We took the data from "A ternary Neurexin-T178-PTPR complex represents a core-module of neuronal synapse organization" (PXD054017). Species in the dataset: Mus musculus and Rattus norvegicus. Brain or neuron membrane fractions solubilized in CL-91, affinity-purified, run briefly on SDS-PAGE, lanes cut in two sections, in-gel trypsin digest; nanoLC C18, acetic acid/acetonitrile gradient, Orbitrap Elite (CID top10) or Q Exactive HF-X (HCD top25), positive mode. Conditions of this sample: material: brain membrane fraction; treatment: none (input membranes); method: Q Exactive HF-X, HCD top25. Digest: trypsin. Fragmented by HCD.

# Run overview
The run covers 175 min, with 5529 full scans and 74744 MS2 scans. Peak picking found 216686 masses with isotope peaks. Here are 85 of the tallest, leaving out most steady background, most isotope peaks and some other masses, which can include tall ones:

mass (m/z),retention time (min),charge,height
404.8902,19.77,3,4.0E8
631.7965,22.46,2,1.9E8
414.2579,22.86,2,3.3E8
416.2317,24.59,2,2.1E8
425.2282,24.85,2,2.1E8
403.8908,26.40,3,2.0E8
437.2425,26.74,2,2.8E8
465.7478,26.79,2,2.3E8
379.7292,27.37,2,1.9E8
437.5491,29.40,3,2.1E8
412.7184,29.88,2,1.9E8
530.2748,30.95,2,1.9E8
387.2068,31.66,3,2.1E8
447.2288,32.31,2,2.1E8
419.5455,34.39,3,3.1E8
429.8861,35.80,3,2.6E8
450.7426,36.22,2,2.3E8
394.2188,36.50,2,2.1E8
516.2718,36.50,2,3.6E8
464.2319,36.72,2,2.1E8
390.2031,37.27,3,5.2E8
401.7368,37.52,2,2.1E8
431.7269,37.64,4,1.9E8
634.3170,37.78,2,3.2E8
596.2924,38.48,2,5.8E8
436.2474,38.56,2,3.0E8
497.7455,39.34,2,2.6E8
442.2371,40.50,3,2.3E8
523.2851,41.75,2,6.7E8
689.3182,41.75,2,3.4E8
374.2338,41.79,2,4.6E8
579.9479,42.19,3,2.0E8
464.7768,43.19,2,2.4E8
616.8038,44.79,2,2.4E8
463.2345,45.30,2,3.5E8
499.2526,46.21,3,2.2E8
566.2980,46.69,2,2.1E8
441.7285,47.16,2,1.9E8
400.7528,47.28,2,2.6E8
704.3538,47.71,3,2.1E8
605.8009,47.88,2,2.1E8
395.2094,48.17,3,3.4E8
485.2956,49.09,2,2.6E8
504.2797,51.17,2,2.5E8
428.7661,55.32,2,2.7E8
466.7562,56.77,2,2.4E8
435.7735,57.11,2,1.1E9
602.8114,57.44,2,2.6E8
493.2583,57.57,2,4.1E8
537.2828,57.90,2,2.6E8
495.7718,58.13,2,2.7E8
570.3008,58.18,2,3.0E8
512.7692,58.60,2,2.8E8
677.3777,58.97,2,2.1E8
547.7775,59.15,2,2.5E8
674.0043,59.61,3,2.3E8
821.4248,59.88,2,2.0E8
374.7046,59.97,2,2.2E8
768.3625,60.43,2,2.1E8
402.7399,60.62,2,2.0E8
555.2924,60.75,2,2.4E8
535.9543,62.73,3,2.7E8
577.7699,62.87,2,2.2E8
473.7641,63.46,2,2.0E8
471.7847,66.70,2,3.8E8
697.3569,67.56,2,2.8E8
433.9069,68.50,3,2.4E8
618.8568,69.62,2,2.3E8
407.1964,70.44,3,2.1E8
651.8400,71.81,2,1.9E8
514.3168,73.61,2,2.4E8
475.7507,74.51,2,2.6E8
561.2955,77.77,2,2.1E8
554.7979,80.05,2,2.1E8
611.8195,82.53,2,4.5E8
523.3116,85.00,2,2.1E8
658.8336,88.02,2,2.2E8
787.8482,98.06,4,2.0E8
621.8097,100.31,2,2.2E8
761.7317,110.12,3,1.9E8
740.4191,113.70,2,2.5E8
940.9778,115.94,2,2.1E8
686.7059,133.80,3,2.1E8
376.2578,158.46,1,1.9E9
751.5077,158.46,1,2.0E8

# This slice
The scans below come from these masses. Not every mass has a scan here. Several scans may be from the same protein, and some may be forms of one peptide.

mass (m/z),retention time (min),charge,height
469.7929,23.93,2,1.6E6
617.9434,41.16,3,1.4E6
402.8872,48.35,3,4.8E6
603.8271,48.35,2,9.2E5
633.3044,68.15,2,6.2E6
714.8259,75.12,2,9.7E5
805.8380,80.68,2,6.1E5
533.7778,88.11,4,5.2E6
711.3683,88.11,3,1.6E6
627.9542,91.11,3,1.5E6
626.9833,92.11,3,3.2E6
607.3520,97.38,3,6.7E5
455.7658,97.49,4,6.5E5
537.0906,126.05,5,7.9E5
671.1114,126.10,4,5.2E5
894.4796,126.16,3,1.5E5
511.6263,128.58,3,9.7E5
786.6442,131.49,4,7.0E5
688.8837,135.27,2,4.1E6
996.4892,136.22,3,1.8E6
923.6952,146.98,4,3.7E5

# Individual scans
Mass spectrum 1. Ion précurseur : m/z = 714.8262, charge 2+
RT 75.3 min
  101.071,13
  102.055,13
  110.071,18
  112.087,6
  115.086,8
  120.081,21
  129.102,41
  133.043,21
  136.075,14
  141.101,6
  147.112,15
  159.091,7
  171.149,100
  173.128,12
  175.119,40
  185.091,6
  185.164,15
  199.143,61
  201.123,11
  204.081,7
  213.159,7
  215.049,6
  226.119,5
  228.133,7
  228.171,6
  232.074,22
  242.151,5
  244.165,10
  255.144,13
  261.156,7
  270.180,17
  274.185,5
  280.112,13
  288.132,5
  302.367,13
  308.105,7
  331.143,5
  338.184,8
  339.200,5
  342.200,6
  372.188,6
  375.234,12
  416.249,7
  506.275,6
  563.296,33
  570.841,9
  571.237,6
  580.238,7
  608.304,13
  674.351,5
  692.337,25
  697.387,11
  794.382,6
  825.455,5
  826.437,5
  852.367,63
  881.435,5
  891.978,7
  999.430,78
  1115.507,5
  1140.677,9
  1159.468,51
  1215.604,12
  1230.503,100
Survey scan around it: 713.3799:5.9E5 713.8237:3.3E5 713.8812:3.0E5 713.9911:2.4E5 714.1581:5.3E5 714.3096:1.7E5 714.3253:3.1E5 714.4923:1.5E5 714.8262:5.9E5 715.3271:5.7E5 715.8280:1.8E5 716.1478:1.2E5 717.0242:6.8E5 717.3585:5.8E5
Candidate peptides:
* VVAC[Carbamidomethyl]FC[Carbamidomethyl]EGMTVR [0.99]
Peak annotations:
* 102.055 = imm. E
* 112.087 = imm. R-NH3
* 120.081 = imm. F
* 133.043 = imm. C(cam)
* 171.149 = a2+
* 173.128 = internal TV-CO
* 175.119 = y1+
* 199.143 = b2+
* 201.123 = internal TV
* 204.081 = internal AC[Carbamidomethyl]-CO
* 232.074 = internal AC[Carbamidomethyl]
* 270.180 = b3+
* 274.185 = y2+
* 280.112 = internal C[Carbamidomethyl]F-CO
* 308.105 = internal C[Carbamidomethyl]F
* 331.143 = internal VAC[Carbamidomethyl]
* 375.234 = y3+
* 506.275 = y4+
* 563.296 = y5+
* 571.237 = y9-H2O++
* 580.238 = y9++
* 692.337 = y6+
* 852.367 = y7+
* 999.430 = y8+
* 1159.468 = y9+
* 1230.503 = y10+

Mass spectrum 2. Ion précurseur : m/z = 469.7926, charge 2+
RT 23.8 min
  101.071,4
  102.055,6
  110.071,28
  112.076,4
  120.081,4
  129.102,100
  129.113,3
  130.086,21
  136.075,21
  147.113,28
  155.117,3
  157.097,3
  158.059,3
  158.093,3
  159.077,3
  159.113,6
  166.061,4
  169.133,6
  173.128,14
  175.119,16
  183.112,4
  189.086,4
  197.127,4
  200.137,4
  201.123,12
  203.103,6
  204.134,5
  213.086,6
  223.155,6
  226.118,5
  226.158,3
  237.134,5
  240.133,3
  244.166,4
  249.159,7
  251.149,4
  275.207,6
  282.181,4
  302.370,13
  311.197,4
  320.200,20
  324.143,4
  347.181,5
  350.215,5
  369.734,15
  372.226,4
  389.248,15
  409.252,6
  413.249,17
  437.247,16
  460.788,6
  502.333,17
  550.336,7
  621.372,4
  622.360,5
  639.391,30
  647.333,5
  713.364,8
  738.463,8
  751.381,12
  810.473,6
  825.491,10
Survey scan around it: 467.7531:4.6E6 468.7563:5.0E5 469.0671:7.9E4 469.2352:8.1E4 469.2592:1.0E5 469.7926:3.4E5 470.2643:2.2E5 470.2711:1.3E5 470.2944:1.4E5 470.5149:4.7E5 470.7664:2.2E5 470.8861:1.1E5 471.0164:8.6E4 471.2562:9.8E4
Candidate peptides:
* LSVHINKK [0.99]
Peak annotations:
* 110.071 = imm. H
* 129.102 = y1-H2O+
* 130.086 = y1-NH3+
* 147.113 = y1+
* 173.128 = a2+
* 183.112 = b2-H2O+
* 201.123 = b2+
* 223.155 = internal HI-CO
* 237.134 = internal VH
* 251.149 = internal HI
* 275.207 = y2+
* 282.181 = b3-H2O+
* 320.200 = y5++
* 350.215 = internal VHI
* 369.734 = y6++
* 372.226 = y3-NH3+
* 389.248 = y3+
* 409.252 = a4+
* 413.249 = y7++
* 437.247 = b4+
* 460.788 = precursor-H2O++
* 502.333 = y4+
* 550.336 = b5+
* 622.360 = y5-NH3+
* 639.391 = y5+
* 738.463 = y6+
* 825.491 = y7+

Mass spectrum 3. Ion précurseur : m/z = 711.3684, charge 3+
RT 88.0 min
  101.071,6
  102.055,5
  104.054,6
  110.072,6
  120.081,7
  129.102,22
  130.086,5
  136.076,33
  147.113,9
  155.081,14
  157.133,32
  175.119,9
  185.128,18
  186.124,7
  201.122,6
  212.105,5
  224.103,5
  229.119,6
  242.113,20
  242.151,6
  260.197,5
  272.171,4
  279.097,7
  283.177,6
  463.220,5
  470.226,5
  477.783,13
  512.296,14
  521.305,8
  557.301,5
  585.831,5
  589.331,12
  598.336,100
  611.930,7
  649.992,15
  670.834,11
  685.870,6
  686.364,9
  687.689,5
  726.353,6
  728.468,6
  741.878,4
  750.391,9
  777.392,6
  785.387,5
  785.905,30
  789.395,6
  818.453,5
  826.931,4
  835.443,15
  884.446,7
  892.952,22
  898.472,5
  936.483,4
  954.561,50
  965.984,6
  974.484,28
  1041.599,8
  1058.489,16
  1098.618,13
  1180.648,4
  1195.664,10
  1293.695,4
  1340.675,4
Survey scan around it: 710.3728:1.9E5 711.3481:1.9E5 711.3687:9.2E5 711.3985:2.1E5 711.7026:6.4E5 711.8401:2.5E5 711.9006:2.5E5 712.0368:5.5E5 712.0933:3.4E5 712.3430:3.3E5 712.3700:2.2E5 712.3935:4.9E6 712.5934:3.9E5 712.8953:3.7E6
Candidate peptides:
* ALYDVAEAEERFPAAARPR [0.99]
Peak annotations:
* 102.055 = imm. E
* 120.081 = imm. F
* 136.076 = imm. Y
* 157.133 = a2+
* 175.119 = y1+
* 185.128 = b2+
* 272.171 = y2+
* 463.220 = b4+
* 521.305 = y9++
* 585.831 = y10++
* 649.992 = y17+++
* 685.870 = y12++
* 686.364 = y12++ 13C
* 687.689 = y18+++
* 741.878 = y13-NH3++
* 750.391 = y13++
* 777.392 = y14-NH3++
* 785.905 = y14++
* 826.931 = y15-NH3++
* 835.443 = y15++
* 884.446 = y16-NH3++
* 892.952 = y16++
* 965.984 = y17-NH3++
* 974.484 = y17++
* 1041.599 = y9+

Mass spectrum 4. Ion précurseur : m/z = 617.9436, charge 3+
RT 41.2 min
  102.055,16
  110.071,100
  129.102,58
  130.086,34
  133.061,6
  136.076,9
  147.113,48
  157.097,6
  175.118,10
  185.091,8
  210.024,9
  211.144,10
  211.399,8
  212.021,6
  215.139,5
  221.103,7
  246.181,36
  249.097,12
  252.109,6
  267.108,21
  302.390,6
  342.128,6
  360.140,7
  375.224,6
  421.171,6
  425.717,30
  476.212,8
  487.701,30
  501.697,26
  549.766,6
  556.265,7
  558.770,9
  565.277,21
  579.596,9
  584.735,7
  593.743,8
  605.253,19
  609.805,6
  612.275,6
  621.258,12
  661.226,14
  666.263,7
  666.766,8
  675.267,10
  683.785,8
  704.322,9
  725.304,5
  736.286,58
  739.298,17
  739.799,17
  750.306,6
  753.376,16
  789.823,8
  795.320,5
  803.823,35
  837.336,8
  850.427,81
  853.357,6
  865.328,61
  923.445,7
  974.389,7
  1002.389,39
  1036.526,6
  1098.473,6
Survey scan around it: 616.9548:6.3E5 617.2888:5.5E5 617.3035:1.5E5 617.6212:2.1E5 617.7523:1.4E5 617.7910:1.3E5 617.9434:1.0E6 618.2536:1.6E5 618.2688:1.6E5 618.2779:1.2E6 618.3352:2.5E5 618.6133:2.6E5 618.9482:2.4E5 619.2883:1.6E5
Candidate peptides: unassigned

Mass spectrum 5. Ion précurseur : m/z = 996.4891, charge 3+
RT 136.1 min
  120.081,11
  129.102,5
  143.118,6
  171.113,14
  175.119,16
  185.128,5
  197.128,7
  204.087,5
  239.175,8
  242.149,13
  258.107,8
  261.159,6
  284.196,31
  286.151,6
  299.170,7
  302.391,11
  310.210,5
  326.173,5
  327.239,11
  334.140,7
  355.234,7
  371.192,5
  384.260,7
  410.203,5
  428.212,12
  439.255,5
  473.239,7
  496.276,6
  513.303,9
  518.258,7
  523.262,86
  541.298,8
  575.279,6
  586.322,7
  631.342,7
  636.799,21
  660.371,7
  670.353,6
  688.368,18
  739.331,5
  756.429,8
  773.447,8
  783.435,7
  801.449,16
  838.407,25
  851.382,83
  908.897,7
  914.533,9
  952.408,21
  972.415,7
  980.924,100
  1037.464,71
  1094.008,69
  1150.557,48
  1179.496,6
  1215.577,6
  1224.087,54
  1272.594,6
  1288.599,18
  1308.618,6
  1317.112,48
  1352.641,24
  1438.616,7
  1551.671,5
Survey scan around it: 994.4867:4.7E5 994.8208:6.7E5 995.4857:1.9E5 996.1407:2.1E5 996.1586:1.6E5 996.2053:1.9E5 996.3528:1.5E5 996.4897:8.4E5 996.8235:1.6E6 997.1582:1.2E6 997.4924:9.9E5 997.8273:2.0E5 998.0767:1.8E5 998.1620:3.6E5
Candidate peptides:
* LGLAGEFLLLGSDGWADRYDVTDGYQR [0.99]
Peak annotations:
* 120.081 = imm. F
* 143.118 = a2+
* 171.113 = b2+
* 175.119 = y1+
* 185.128 = internal LA
* 242.149 = internal GLA
* 258.107 = internal AGE
* 261.159 = internal FL
* 284.196 = b3+
* 286.151 = y2-NH3+
* 299.170 = internal GLAG
* 327.239 = a4+
* 334.140 = internal GEF
* 355.234 = b4+
* 371.192 = internal LAGE
* 513.303 = a6+
* 523.262 = y4+
* 541.298 = b6+
* 636.799 = y10++
* 660.371 = a7+
* 670.353 = b7-H2O+
* 688.368 = b7+
* 739.331 = y6+
* 773.447 = a8+
* 783.435 = b8-H2O+
* 801.449 = b8+
* 838.407 = y7+
* 851.382 = y14++
* 908.897 = y15++
* 914.533 = b9+
* 952.408 = y16++
* 972.415 = y17-NH3++
* 980.924 = y17++
* 1037.464 = y18++
* 1094.008 = y19++
* 1150.557 = y20++
* 1215.577 = y21-NH3++
* 1224.087 = y21++
* 1272.594 = y10+
* 1288.599 = y22++
* 1317.112 = y23++
* 1352.641 = y24++

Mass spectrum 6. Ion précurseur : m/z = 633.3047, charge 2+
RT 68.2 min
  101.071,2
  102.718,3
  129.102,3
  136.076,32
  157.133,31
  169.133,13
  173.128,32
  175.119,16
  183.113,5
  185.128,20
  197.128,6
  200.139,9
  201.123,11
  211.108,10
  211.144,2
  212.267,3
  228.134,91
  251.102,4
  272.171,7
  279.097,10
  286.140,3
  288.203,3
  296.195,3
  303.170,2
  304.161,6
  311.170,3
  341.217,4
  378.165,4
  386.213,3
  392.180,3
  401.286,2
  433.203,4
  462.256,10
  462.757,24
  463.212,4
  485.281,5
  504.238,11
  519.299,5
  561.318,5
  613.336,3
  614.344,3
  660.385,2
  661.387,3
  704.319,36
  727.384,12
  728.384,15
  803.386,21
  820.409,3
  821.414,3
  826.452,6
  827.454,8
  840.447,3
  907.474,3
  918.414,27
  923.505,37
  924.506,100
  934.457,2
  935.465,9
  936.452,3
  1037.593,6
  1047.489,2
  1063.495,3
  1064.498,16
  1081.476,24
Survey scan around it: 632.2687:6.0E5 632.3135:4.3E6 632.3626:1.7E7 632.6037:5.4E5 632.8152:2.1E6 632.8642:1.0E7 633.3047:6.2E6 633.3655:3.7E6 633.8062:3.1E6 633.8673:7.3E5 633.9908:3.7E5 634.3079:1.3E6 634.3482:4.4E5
Candidate peptides:
* ALYDVAEAEER [0.99]
Peak annotations:
* 136.076 = imm. Y
* 157.133 = a2+
* 175.119 = y1+
* 185.128 = b2+
* 286.140 = internal DVA
* 304.161 = y2+
* 378.165 = internal YDV
* 392.180 = internal LYD
* 433.203 = y3+
* 504.238 = y4+
* 704.319 = y6+
* 803.386 = y7+
* 918.414 = y8+
* 1081.476 = y9+

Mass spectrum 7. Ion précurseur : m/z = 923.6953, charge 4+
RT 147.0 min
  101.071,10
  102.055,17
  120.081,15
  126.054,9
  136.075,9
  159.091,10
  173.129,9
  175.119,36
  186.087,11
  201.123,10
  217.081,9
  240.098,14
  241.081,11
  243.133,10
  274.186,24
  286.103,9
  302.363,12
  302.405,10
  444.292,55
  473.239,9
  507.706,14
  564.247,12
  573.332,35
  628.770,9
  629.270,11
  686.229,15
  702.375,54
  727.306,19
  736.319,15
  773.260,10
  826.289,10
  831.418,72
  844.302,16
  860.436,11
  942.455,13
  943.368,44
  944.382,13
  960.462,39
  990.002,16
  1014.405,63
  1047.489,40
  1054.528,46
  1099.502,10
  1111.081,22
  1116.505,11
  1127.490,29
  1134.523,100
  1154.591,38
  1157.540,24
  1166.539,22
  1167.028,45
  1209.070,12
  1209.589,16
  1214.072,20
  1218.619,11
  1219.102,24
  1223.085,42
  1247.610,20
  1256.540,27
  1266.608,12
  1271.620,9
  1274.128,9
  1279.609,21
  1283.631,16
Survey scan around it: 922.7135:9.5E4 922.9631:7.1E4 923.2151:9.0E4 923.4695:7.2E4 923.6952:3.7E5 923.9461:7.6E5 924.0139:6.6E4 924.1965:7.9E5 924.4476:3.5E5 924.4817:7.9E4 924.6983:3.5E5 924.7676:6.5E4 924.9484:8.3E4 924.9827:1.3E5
Candidate peptides:
* DSC[Carbamidomethyl]WHSAVALEQSIEFIRDSLISSEEEEGLVR [0.99]
Peak annotations:
* 101.071 = imm. Q
* 102.055 = imm. E
* 120.081 = imm. F
* 159.091 = imm. W
* 173.129 = internal SI-CO
* 175.119 = y1+
* 201.123 = internal SI
* 217.081 = internal SE
* 243.133 = internal LE
* 274.186 = y2+
* 444.292 = y4+
* 507.706 = b9++
* 564.247 = b10++
* 573.332 = y5+
* 628.770 = b11++
* 629.270 = b11++ 13C
* 686.229 = b5+
* 702.375 = y6+
* 727.306 = b13-H2O++
* 736.319 = b13++
* 773.260 = b6+
* 826.289 = b7-H2O+
* 831.418 = y7+
* 844.302 = b7+
* 942.455 = y8-H2O+
* 943.368 = b8+
* 944.382 = b8+ 13C
* 960.462 = y8+
* 990.002 = y17++
* 1014.405 = b9+
* 1047.489 = y9+
* 1054.528 = y18++
* 1099.502 = a10+
* 1111.081 = y19++
* 1116.505 = y10-H2O+
* 1127.490 = b10+
* 1134.523 = y10+
* 1154.591 = y20++
* 1157.540 = b20-H2O++
* 1166.539 = b20++
* 1167.028 = b20++ 13C
* 1214.072 = b21-H2O++
* 1218.619 = y21++
* 1219.102 = y21++ 13C
* 1223.085 = b21++
* 1247.610 = y11+
* 1256.540 = b11+
* 1274.128 = y22-H2O++
* 1279.609 = b22++

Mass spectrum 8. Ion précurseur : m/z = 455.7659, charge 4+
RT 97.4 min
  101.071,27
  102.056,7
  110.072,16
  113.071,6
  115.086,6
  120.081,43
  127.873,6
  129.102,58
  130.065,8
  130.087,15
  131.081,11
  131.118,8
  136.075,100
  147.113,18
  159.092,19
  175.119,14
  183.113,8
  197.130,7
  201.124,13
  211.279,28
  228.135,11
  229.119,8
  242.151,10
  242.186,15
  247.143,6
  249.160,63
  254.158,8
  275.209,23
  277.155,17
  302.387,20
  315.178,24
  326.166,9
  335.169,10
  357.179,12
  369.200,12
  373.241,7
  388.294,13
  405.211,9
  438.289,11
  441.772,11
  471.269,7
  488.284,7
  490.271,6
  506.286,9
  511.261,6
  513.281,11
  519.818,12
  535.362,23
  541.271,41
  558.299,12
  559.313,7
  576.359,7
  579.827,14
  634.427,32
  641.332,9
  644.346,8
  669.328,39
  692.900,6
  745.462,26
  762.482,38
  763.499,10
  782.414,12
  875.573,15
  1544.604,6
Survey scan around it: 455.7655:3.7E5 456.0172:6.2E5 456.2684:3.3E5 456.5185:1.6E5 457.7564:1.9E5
Candidate peptides:
* GTRPEQLYIQVFLKK [0.99]
Peak annotations:
* 101.071 = imm. Q
* 102.056 = imm. E
* 120.081 = imm. F
* 129.102 = y1-H2O+
* 130.087 = y1-NH3+
* 131.081 = a2+
* 136.075 = imm. Y
* 147.113 = y1+
* 228.135 = internal QV
* 242.151 = internal QL
* 242.186 = internal LK
* 247.143 = internal VF
* 249.160 = internal LY-CO
* 254.158 = internal RP
* 275.209 = y2+
* 277.155 = internal LY
* 315.178 = b3+
* 326.166 = b6-H2O++
* 335.169 = b6++
* 373.241 = y6-NH3++
* 388.294 = y3+
* 405.211 = internal QLY
* 438.289 = y7++
* 488.284 = internal IQVF
* 511.261 = internal RPEQ
* 513.281 = a5+
* 519.818 = y8++
* 535.362 = y4+
* 541.271 = b5+
* 576.359 = y9++
* 634.427 = y5+
* 641.332 = a6+
* 669.328 = b6+
* 745.462 = y6-NH3+
* 762.482 = y6+
* 782.414 = b7+
* 875.573 = y7+

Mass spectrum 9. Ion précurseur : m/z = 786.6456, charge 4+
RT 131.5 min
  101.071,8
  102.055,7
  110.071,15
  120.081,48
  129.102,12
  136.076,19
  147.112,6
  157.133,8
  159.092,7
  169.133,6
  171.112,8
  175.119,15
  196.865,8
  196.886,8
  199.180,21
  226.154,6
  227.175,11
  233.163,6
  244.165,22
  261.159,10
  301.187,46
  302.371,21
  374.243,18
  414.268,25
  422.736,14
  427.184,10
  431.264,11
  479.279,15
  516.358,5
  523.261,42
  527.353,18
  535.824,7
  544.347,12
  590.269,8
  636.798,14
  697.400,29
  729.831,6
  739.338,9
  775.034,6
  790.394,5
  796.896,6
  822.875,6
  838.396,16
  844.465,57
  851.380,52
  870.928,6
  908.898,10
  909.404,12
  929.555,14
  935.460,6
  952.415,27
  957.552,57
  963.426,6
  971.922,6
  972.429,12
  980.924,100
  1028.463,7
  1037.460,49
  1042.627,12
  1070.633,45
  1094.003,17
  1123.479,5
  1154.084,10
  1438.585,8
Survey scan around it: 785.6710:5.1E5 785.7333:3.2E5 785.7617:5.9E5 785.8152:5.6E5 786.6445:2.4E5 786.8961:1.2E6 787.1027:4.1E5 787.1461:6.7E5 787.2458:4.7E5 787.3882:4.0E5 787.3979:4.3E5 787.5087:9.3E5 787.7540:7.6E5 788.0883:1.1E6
Relative to scan 5, this peptide measures about 156.11 Da heavier. Shared peaks include that scan's y7+, y10++, y14++, y15++, y16++, y17++, y18++ and y19++. Shifted by that mass: scan 5's b6+ to 697.400 (b7+ here), b7+ to 844.465 (b8+ here), b8+ to 957.552 (b9+ here), b9+ to 1070.633 (b10+ here).
Candidate peptides:
* RLGLAGEFLLLGSDGWADRYDVTDGYQR [0.99]
Peak annotations:
* 101.071 = imm. Q
* 102.055 = imm. E
* 120.081 = imm. F
* 136.076 = imm. Y
* 159.092 = imm. W
* 171.112 = internal LG
* 175.119 = y1+
* 199.180 = internal LL-CO
* 227.175 = internal LL
* 233.163 = internal FL-CO
* 261.159 = internal FL
* 374.243 = internal FLL
* 422.736 = b8++
* 479.279 = b9++
* 523.261 = y4+
* 535.824 = b10++
* 636.798 = y10++
* 697.400 = b7+
* 729.831 = y12++
* 739.338 = y6+
* 822.875 = y13++
* 838.396 = y7+
* 844.465 = b8+
* 851.380 = y14++
* 908.898 = y15++
* 909.404 = y15++ 13C
* 929.555 = a9+
* 952.415 = y16++
* 957.552 = b9+
* 971.922 = y17-H2O++
* 972.429 = y17-H2O++ 13C
* 980.924 = y17++
* 1028.463 = y18-H2O++
* 1037.460 = y18++
* 1042.627 = a10+
* 1070.633 = b10+
* 1094.003 = y19++

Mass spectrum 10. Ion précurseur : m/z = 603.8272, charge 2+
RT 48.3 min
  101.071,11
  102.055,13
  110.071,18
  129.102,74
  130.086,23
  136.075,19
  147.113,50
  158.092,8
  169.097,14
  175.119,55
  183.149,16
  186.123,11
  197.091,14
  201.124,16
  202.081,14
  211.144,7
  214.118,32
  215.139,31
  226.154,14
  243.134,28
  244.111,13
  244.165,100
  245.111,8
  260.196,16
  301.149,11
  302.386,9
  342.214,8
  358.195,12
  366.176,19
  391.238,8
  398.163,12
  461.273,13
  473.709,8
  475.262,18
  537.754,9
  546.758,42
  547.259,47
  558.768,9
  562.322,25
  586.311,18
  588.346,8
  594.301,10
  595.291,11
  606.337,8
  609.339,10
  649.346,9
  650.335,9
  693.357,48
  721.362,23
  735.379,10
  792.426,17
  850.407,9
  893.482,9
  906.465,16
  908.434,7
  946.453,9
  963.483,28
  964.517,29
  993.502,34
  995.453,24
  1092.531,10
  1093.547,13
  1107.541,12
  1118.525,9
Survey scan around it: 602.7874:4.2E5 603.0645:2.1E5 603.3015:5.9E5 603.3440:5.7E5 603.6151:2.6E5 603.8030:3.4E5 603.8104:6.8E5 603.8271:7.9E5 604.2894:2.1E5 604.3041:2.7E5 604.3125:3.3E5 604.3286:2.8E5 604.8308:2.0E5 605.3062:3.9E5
Candidate peptides:
* IEAANVHIDPK [0.95]
Peak annotations:
* 102.055 = imm. E
* 110.071 = imm. H
* 129.102 = y1-H2O+
* 130.086 = y1-NH3+
* 147.113 = y1+
* 215.139 = a2+
* 226.154 = y2-H2O+
* 243.134 = b2+
* 244.165 = y2+
* 366.176 = internal HID
* 609.339 = y5+
* 735.379 = b7+
* 893.482 = y8+
* 946.453 = b9-NH3+
* 963.483 = b9+
* 964.517 = y9+
* 1093.547 = y10+
Probably co-isolated: VNSNVMTSNLK, 2+, precursor 603.81. Ions: b2+ 214.118, y2+ 260.196, b3+ 301.149, y4+ 461.273, y5+ 562.322, y6+ 693.357, y7+ 792.426, y8+ 906.465, y9+ 993.502, y10+ 1107.541

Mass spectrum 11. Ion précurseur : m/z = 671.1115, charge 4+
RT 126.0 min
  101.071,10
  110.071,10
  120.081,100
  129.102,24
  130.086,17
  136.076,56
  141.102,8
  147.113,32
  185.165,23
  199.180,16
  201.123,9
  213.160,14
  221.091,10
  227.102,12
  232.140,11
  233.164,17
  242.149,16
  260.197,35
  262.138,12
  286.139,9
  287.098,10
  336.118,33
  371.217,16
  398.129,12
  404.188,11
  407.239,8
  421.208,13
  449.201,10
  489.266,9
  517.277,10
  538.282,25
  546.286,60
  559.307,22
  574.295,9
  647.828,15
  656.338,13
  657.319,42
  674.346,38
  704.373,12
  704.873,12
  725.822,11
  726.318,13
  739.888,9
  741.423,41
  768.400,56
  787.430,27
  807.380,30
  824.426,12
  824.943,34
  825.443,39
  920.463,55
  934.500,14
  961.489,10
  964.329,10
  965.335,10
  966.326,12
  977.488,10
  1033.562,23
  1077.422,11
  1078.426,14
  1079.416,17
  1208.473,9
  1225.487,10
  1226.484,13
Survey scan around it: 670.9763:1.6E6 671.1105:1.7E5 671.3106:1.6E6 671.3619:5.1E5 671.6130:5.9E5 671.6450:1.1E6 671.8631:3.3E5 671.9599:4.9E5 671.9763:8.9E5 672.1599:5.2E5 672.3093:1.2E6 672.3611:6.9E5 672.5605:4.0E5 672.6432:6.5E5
Candidate peptides:
* VVAHMPGDIIIGALFSVHHQPTVDK [0.99]
Peak annotations:
* 101.071 = imm. Q
* 110.071 = imm. H
* 120.081 = imm. F
* 129.102 = y1-H2O+
* 130.086 = y1-NH3+
* 147.113 = y1+
* 201.123 = internal TV
* 242.149 = internal IGA
* 262.138 = y2+
* 286.139 = internal GDI
* 407.239 = b4+
* 517.277 = b10++
* 538.282 = b5+
* 559.307 = y5+
* 574.295 = y10++
* 647.828 = y11++
* 674.346 = b7-H2O+
* 704.373 = y12++
* 704.873 = y12++ 13C
* 739.888 = y13++
* 768.400 = y14++
* 807.380 = b8+
* 824.426 = y7+
* 824.943 = y15++
* 825.443 = y15++ 13C
* 920.463 = b9+
* 961.489 = y8+

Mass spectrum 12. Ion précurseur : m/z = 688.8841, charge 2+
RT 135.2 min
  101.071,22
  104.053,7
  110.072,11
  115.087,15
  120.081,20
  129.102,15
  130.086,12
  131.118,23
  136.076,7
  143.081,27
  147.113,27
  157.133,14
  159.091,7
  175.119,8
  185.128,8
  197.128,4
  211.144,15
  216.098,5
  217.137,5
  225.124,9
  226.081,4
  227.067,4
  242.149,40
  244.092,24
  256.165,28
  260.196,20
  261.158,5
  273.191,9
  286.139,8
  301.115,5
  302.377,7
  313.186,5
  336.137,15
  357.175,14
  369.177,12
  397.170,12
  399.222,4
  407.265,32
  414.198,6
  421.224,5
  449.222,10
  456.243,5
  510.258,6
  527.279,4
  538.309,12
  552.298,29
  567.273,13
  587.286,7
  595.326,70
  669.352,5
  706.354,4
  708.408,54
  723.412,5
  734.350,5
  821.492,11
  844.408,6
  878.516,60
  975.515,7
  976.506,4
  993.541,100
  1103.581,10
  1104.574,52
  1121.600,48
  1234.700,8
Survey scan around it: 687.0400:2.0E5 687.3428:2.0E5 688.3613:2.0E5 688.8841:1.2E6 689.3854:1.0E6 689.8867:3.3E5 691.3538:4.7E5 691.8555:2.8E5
Candidate peptides:
* AAIQDGLLGMFLK [0.99]
Peak annotations:
* 101.071 = imm. Q
* 104.053 = imm. M
* 115.087 = a2+
* 120.081 = imm. F
* 129.102 = y1-H2O+
* 130.086 = y1-NH3+
* 143.081 = b2+
* 147.113 = y1+
* 157.133 = internal AI-CO
* 185.128 = internal AI
* 216.098 = internal QD-CO
* 242.149 = internal IQ
* 244.092 = internal QD
* 256.165 = b3+
* 260.196 = y2+
* 261.158 = internal FL
* 286.139 = internal DGL
* 301.115 = internal QDG
* 313.186 = internal AIQ
* 336.137 = internal GMF
* 357.175 = internal IQD
* 399.222 = internal DGLL
* 407.265 = y3+
* 414.198 = internal IQDG
* 449.222 = internal LGMF
* 538.309 = y4+
* 552.298 = y10-H2O++
* 595.326 = y5+
* 669.352 = b7+
* 708.408 = y6+
* 821.492 = y7+
* 878.516 = y8+
* 976.506 = y9-NH3+
* 993.541 = y9+
* 1103.581 = y10-H2O+
* 1104.574 = y10-NH3+
* 1121.600 = y10+

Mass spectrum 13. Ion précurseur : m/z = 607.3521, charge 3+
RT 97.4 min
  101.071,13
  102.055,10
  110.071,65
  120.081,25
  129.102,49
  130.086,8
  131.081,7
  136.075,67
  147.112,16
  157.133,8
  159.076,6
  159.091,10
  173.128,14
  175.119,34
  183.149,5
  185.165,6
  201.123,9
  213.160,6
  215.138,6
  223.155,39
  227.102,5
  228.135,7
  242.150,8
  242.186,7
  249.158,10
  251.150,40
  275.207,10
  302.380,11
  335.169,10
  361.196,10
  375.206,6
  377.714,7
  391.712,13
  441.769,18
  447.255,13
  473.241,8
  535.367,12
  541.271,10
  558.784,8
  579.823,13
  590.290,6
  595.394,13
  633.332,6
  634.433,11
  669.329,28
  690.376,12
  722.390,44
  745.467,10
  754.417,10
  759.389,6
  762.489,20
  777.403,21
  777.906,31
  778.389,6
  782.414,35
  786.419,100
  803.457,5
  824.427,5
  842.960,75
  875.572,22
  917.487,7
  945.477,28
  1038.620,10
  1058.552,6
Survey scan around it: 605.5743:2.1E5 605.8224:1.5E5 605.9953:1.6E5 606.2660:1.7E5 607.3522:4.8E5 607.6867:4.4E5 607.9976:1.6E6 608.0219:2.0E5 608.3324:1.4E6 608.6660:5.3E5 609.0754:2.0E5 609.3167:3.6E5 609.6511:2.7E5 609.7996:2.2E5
The same neutral mass as scan 8, in a different charge state and at about the same time. Recurring here: scan 8's b6++, b7+, y1+, y2+, y4+, y5+, y6+ and y7+.
Candidate peptides:
* GTRPEQLYIQVFLKK [0.99]
Peak annotations:
* 101.071 = imm. Q
* 102.055 = imm. E
* 120.081 = imm. F
* 129.102 = y1-H2O+
* 130.086 = y1-NH3+
* 131.081 = a2+
* 136.075 = imm. Y
* 147.112 = y1+
* 159.076 = b2+
* 275.207 = y2+
* 335.169 = b6++
* 375.206 = internal QVF
* 391.712 = b7++
* 473.241 = b8++
* 535.367 = y4+
* 541.271 = b5+
* 634.433 = y5+
* 669.329 = b6+
* 745.467 = y6-NH3+
* 754.417 = a7+
* 762.489 = y6+
* 782.414 = b7+
* 875.572 = y7+
* 917.487 = a8+
* 945.477 = b8+
* 1038.620 = y8+
* 1058.552 = b9+

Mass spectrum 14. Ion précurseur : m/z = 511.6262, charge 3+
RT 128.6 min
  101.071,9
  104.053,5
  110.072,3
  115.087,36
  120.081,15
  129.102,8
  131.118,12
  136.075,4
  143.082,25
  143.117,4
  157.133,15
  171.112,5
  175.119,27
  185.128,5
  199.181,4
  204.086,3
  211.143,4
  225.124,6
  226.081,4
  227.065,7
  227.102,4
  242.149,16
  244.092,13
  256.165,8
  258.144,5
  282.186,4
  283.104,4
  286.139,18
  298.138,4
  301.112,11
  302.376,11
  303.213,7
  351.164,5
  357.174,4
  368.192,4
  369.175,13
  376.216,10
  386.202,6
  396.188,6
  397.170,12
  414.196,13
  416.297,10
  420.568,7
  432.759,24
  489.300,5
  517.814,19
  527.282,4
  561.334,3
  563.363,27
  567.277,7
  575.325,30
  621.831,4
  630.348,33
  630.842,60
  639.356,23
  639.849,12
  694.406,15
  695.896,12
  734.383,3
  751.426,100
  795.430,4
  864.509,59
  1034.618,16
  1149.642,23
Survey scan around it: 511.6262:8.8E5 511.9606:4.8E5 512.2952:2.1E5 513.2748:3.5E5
Against scan 12, this peptide measures about 156.10 Da heavier. The peaks in common include scan 12's b2+ and b3+. Moved by the same mass: scan 12's y1+ to 303.213 (y2+ here), y2+ to 416.297 (y3+ here), y3+ to 563.363 (y4+ here), y4+ to 694.406 (y5+ here), y5+ to 751.426 (y6+ here).
Candidate peptides:
* AAIQDGLLGMFLKR [0.99]
Peak annotations:
* 101.071 = imm. Q
* 104.053 = imm. M
* 115.087 = a2+
* 120.081 = imm. F
* 143.082 = b2+
* 143.117 = internal GL-CO
* 157.133 = internal AI-CO
* 171.112 = internal GL
* 175.119 = y1+
* 185.128 = internal AI
* 242.149 = internal IQ
* 244.092 = internal QD
* 256.165 = b3+
* 282.186 = y4++
* 286.139 = internal DGL
* 301.112 = internal QDG
* 303.213 = y2+
* 357.174 = internal IQD
* 376.216 = y6++
* 414.196 = internal IQDG
* 416.297 = y3+
* 432.759 = y7++
* 489.300 = y8++
* 517.814 = y9++
* 563.363 = y4+
* 575.325 = y10++
* 630.348 = y11-H2O++
* 630.842 = y11-NH3++
* 639.356 = y11++
* 639.849 = y11++ 13C
* 694.406 = y5+
* 695.896 = y12++
* 751.426 = y6+
* 864.509 = y7+
* 1034.618 = y9+
* 1149.642 = y10+

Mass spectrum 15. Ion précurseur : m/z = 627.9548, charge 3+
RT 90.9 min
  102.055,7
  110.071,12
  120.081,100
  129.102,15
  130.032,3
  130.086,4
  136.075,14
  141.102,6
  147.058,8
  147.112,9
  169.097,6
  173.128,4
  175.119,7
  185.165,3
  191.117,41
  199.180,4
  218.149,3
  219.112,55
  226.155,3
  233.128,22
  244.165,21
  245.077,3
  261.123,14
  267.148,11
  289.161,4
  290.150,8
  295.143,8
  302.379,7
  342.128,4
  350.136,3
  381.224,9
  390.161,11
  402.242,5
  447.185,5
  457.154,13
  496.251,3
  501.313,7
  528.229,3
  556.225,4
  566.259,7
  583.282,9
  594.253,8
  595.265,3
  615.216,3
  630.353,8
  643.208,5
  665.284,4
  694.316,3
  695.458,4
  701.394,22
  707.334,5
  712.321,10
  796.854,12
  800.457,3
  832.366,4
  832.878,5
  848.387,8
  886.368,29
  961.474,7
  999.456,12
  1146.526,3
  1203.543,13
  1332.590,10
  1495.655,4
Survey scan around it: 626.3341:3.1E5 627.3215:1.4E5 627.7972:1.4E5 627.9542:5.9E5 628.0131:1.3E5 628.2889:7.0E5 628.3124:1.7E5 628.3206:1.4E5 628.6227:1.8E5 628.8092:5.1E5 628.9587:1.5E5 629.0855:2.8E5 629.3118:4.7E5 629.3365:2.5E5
Candidate peptides:
* FAAPYEGFIC[Propionamide]ESDHPK [0.90]
Peak annotations:
* 102.055 = imm. E
* 110.071 = imm. H
* 120.081 = imm. F
* 129.102 = y1-H2O+
* 130.086 = y1-NH3+
* 136.075 = imm. Y
* 141.102 = internal AP-CO
* 147.112 = y1+
* 169.097 = internal AP
* 191.117 = y3++
* 219.112 = b2+
* 226.155 = y2-H2O+
* 233.128 = internal PY-CO
* 244.165 = y2+
* 261.123 = internal PY
* 290.150 = b3+
* 350.136 = internal YEG
* 381.224 = y3+
* 390.161 = internal PYE
* 447.185 = internal PYEG
* 496.251 = y4+
* 566.259 = y5-NH3+
* 583.282 = y5+
* 594.253 = internal PYEGF
* 595.265 = internal PYEGF 13C
* 694.316 = y6-H2O+
* 707.334 = internal PYEGFI
* 712.321 = y6+
* 796.854 = y13++
* 832.366 = y14++
* 832.878 = y14++ 13C
* 886.368 = y7+
* 999.456 = y8+
* 1146.526 = y9+
* 1203.543 = y10+
* 1332.590 = y11+
* 1495.655 = y12+

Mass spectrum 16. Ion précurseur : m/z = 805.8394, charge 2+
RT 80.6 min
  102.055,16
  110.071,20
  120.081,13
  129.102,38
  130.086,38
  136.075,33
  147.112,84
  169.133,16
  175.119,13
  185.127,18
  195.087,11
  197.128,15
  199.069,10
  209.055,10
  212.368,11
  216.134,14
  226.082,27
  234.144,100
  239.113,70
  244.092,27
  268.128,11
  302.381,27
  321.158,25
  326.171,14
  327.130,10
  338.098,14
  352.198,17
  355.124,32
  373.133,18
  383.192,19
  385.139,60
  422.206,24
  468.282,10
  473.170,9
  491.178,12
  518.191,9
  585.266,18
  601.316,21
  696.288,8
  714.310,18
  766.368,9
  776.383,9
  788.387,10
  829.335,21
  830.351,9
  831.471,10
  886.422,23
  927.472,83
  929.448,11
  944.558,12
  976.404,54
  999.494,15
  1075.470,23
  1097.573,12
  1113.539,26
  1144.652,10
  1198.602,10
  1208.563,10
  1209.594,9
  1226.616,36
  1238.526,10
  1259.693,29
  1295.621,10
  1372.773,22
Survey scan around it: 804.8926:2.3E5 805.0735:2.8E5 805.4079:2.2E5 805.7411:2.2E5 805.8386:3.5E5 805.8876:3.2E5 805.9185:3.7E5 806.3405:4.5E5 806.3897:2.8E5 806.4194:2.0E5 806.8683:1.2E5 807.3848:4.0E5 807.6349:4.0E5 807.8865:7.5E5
Candidate peptides:
* ENEYVFDEYTC[Propionamide]K [0.90]
Peak annotations:
* 102.055 = a1+
* 120.081 = imm. F
* 129.102 = y1-H2O+
* 130.086 = y1-NH3+
* 136.075 = imm. Y
* 147.112 = y1+
* 226.082 = b2-H2O+
* 244.092 = b2+
* 321.158 = y2+
* 355.124 = b3-H2O+
* 373.133 = b3+
* 422.206 = y3+
* 518.191 = b4-H2O+
* 585.266 = y4+
* 714.310 = y5+
* 829.335 = y6+
* 830.351 = y6+ 13C
* 976.404 = y7+
* 1075.470 = y8+
* 1238.526 = y9+

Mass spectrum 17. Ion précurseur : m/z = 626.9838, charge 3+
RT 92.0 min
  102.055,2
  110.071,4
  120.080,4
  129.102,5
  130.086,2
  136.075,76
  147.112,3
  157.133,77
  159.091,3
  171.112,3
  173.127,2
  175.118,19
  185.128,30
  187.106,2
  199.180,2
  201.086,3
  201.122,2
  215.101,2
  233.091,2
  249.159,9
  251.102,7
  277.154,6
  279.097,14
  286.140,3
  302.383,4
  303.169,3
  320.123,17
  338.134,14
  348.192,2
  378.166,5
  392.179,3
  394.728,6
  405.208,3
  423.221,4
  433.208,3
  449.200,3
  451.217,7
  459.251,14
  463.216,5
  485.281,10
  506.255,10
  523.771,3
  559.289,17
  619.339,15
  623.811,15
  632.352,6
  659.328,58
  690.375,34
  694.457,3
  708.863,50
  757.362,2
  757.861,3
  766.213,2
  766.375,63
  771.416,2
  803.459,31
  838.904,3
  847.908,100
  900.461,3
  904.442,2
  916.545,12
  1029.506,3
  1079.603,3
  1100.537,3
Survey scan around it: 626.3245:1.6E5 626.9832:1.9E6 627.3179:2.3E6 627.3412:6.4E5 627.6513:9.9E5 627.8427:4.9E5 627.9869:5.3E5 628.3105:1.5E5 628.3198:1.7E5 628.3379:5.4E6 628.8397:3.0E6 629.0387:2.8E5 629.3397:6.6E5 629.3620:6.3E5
Relative to scan 3, the neutral mass is about 253.15 Da lighter. Recurring here: scan 3's b2+, b4+ and y1+. Moved by the same mass, divided by the ion's charge: scan 3's y9++ to 394.728 (y7++ here), y10++ to 459.251 (y8++ here), y12++ to 559.289 (y10++ here), y13++ to 623.811 (y11++ here), y14++ to 659.328 (y12++ here).
Candidate peptides:
* ALYDVAEAEERFPAAAR [0.99]
Peak annotations:
* 102.055 = imm. E
* 120.080 = imm. F
* 136.075 = imm. Y
* 157.133 = a2+
* 171.112 = internal VA
* 175.118 = y1+
* 185.128 = b2+
* 187.106 = internal DV-CO
* 201.086 = internal AE
* 215.101 = internal DV
* 249.159 = internal LY-CO
* 251.102 = internal YD-CO
* 277.154 = internal LY
* 279.097 = internal YD
* 286.140 = internal DVA
* 348.192 = b3+
* 378.166 = internal YDV
* 392.179 = internal LYD
* 394.728 = y7++
* 449.200 = internal YDVA
* 459.251 = y8++
* 463.216 = b4+
* 485.281 = y5+
* 523.771 = y9++
* 559.289 = y10++
* 623.811 = y11++
* 632.352 = y6+
* 659.328 = y12++
* 708.863 = y13++
* 757.861 = y14-NH3++
* 766.375 = y14++
* 771.416 = y7-NH3+
* 838.904 = y15-H2O++
* 847.908 = y15++
* 900.461 = y8-NH3+
* 904.442 = y16++
* 1029.506 = y9-NH3+
* 1100.537 = y10-NH3+

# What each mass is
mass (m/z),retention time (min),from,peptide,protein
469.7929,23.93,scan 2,LSVHINKK,Grm5
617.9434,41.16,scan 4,not assigned,-
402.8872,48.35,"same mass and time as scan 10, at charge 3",IEAANVHIDPK,Cdh11
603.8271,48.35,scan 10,IEAANVHIDPK,Cdh11
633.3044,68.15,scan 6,ALYDVAEAEER,Grm5
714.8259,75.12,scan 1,VVAC[Carbamidomethyl]FC[Carbamidomethyl]EGMTVR,Grm5
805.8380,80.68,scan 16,ENEYVFDEYTC[Propionamide]K,Grm5
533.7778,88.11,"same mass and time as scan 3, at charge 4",ALYDVAEAEERFPAAARPR,Grm5
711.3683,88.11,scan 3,ALYDVAEAEERFPAAARPR,Grm5
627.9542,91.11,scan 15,FAAPYEGFIC[Propionamide]ESDHPK,Cdh11
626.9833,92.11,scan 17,ALYDVAEAEERFPAAAR,Grm5
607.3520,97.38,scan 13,GTRPEQLYIQVFLKK,Emc1
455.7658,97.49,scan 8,GTRPEQLYIQVFLKK,Emc1
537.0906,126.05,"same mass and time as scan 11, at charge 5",VVAHMPGDIIIGALFSVHHQPTVDK,Grm5
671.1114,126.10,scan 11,VVAHMPGDIIIGALFSVHHQPTVDK,Grm5
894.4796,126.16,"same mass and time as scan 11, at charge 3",VVAHMPGDIIIGALFSVHHQPTVDK,Grm5
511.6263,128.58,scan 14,AAIQDGLLGMFLKR,Emc1
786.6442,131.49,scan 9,RLGLAGEFLLLGSDGWADRYDVTDGYQR,Grm5
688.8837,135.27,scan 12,AAIQDGLLGMFLK,Emc1
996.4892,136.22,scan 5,LGLAGEFLLLGSDGWADRYDVTDGYQR,Grm5
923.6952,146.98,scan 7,DSC[Carbamidomethyl]WHSAVALEQSIEFIRDSLISSEEEEGLVR,Grm5

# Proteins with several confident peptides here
- Scans 1, 2, 3, 5, 6, 7, 9, 11, 16 and 17: 10 peptides of Metabotropic glutamate receptor 5 (Grm5, Q3UVX5). These scans cover residues 27-51, 97-128, 272-283, 291-318, 538-549, 932-939 and 995-1013 of its 1203 residues.
- Scans 8, 12, 13 and 14: 3 peptides of ER membrane protein complex subunit 1 (Emc1, Q8C7X2). These scans cover residues 400-414 and 478-491 of its 997 residues.
- Scans 10 and 15: 2 peptides of Cadherin-11 (Cdh11, P55288). These scans cover residues 347-357 and 488-503 of its 796 residues.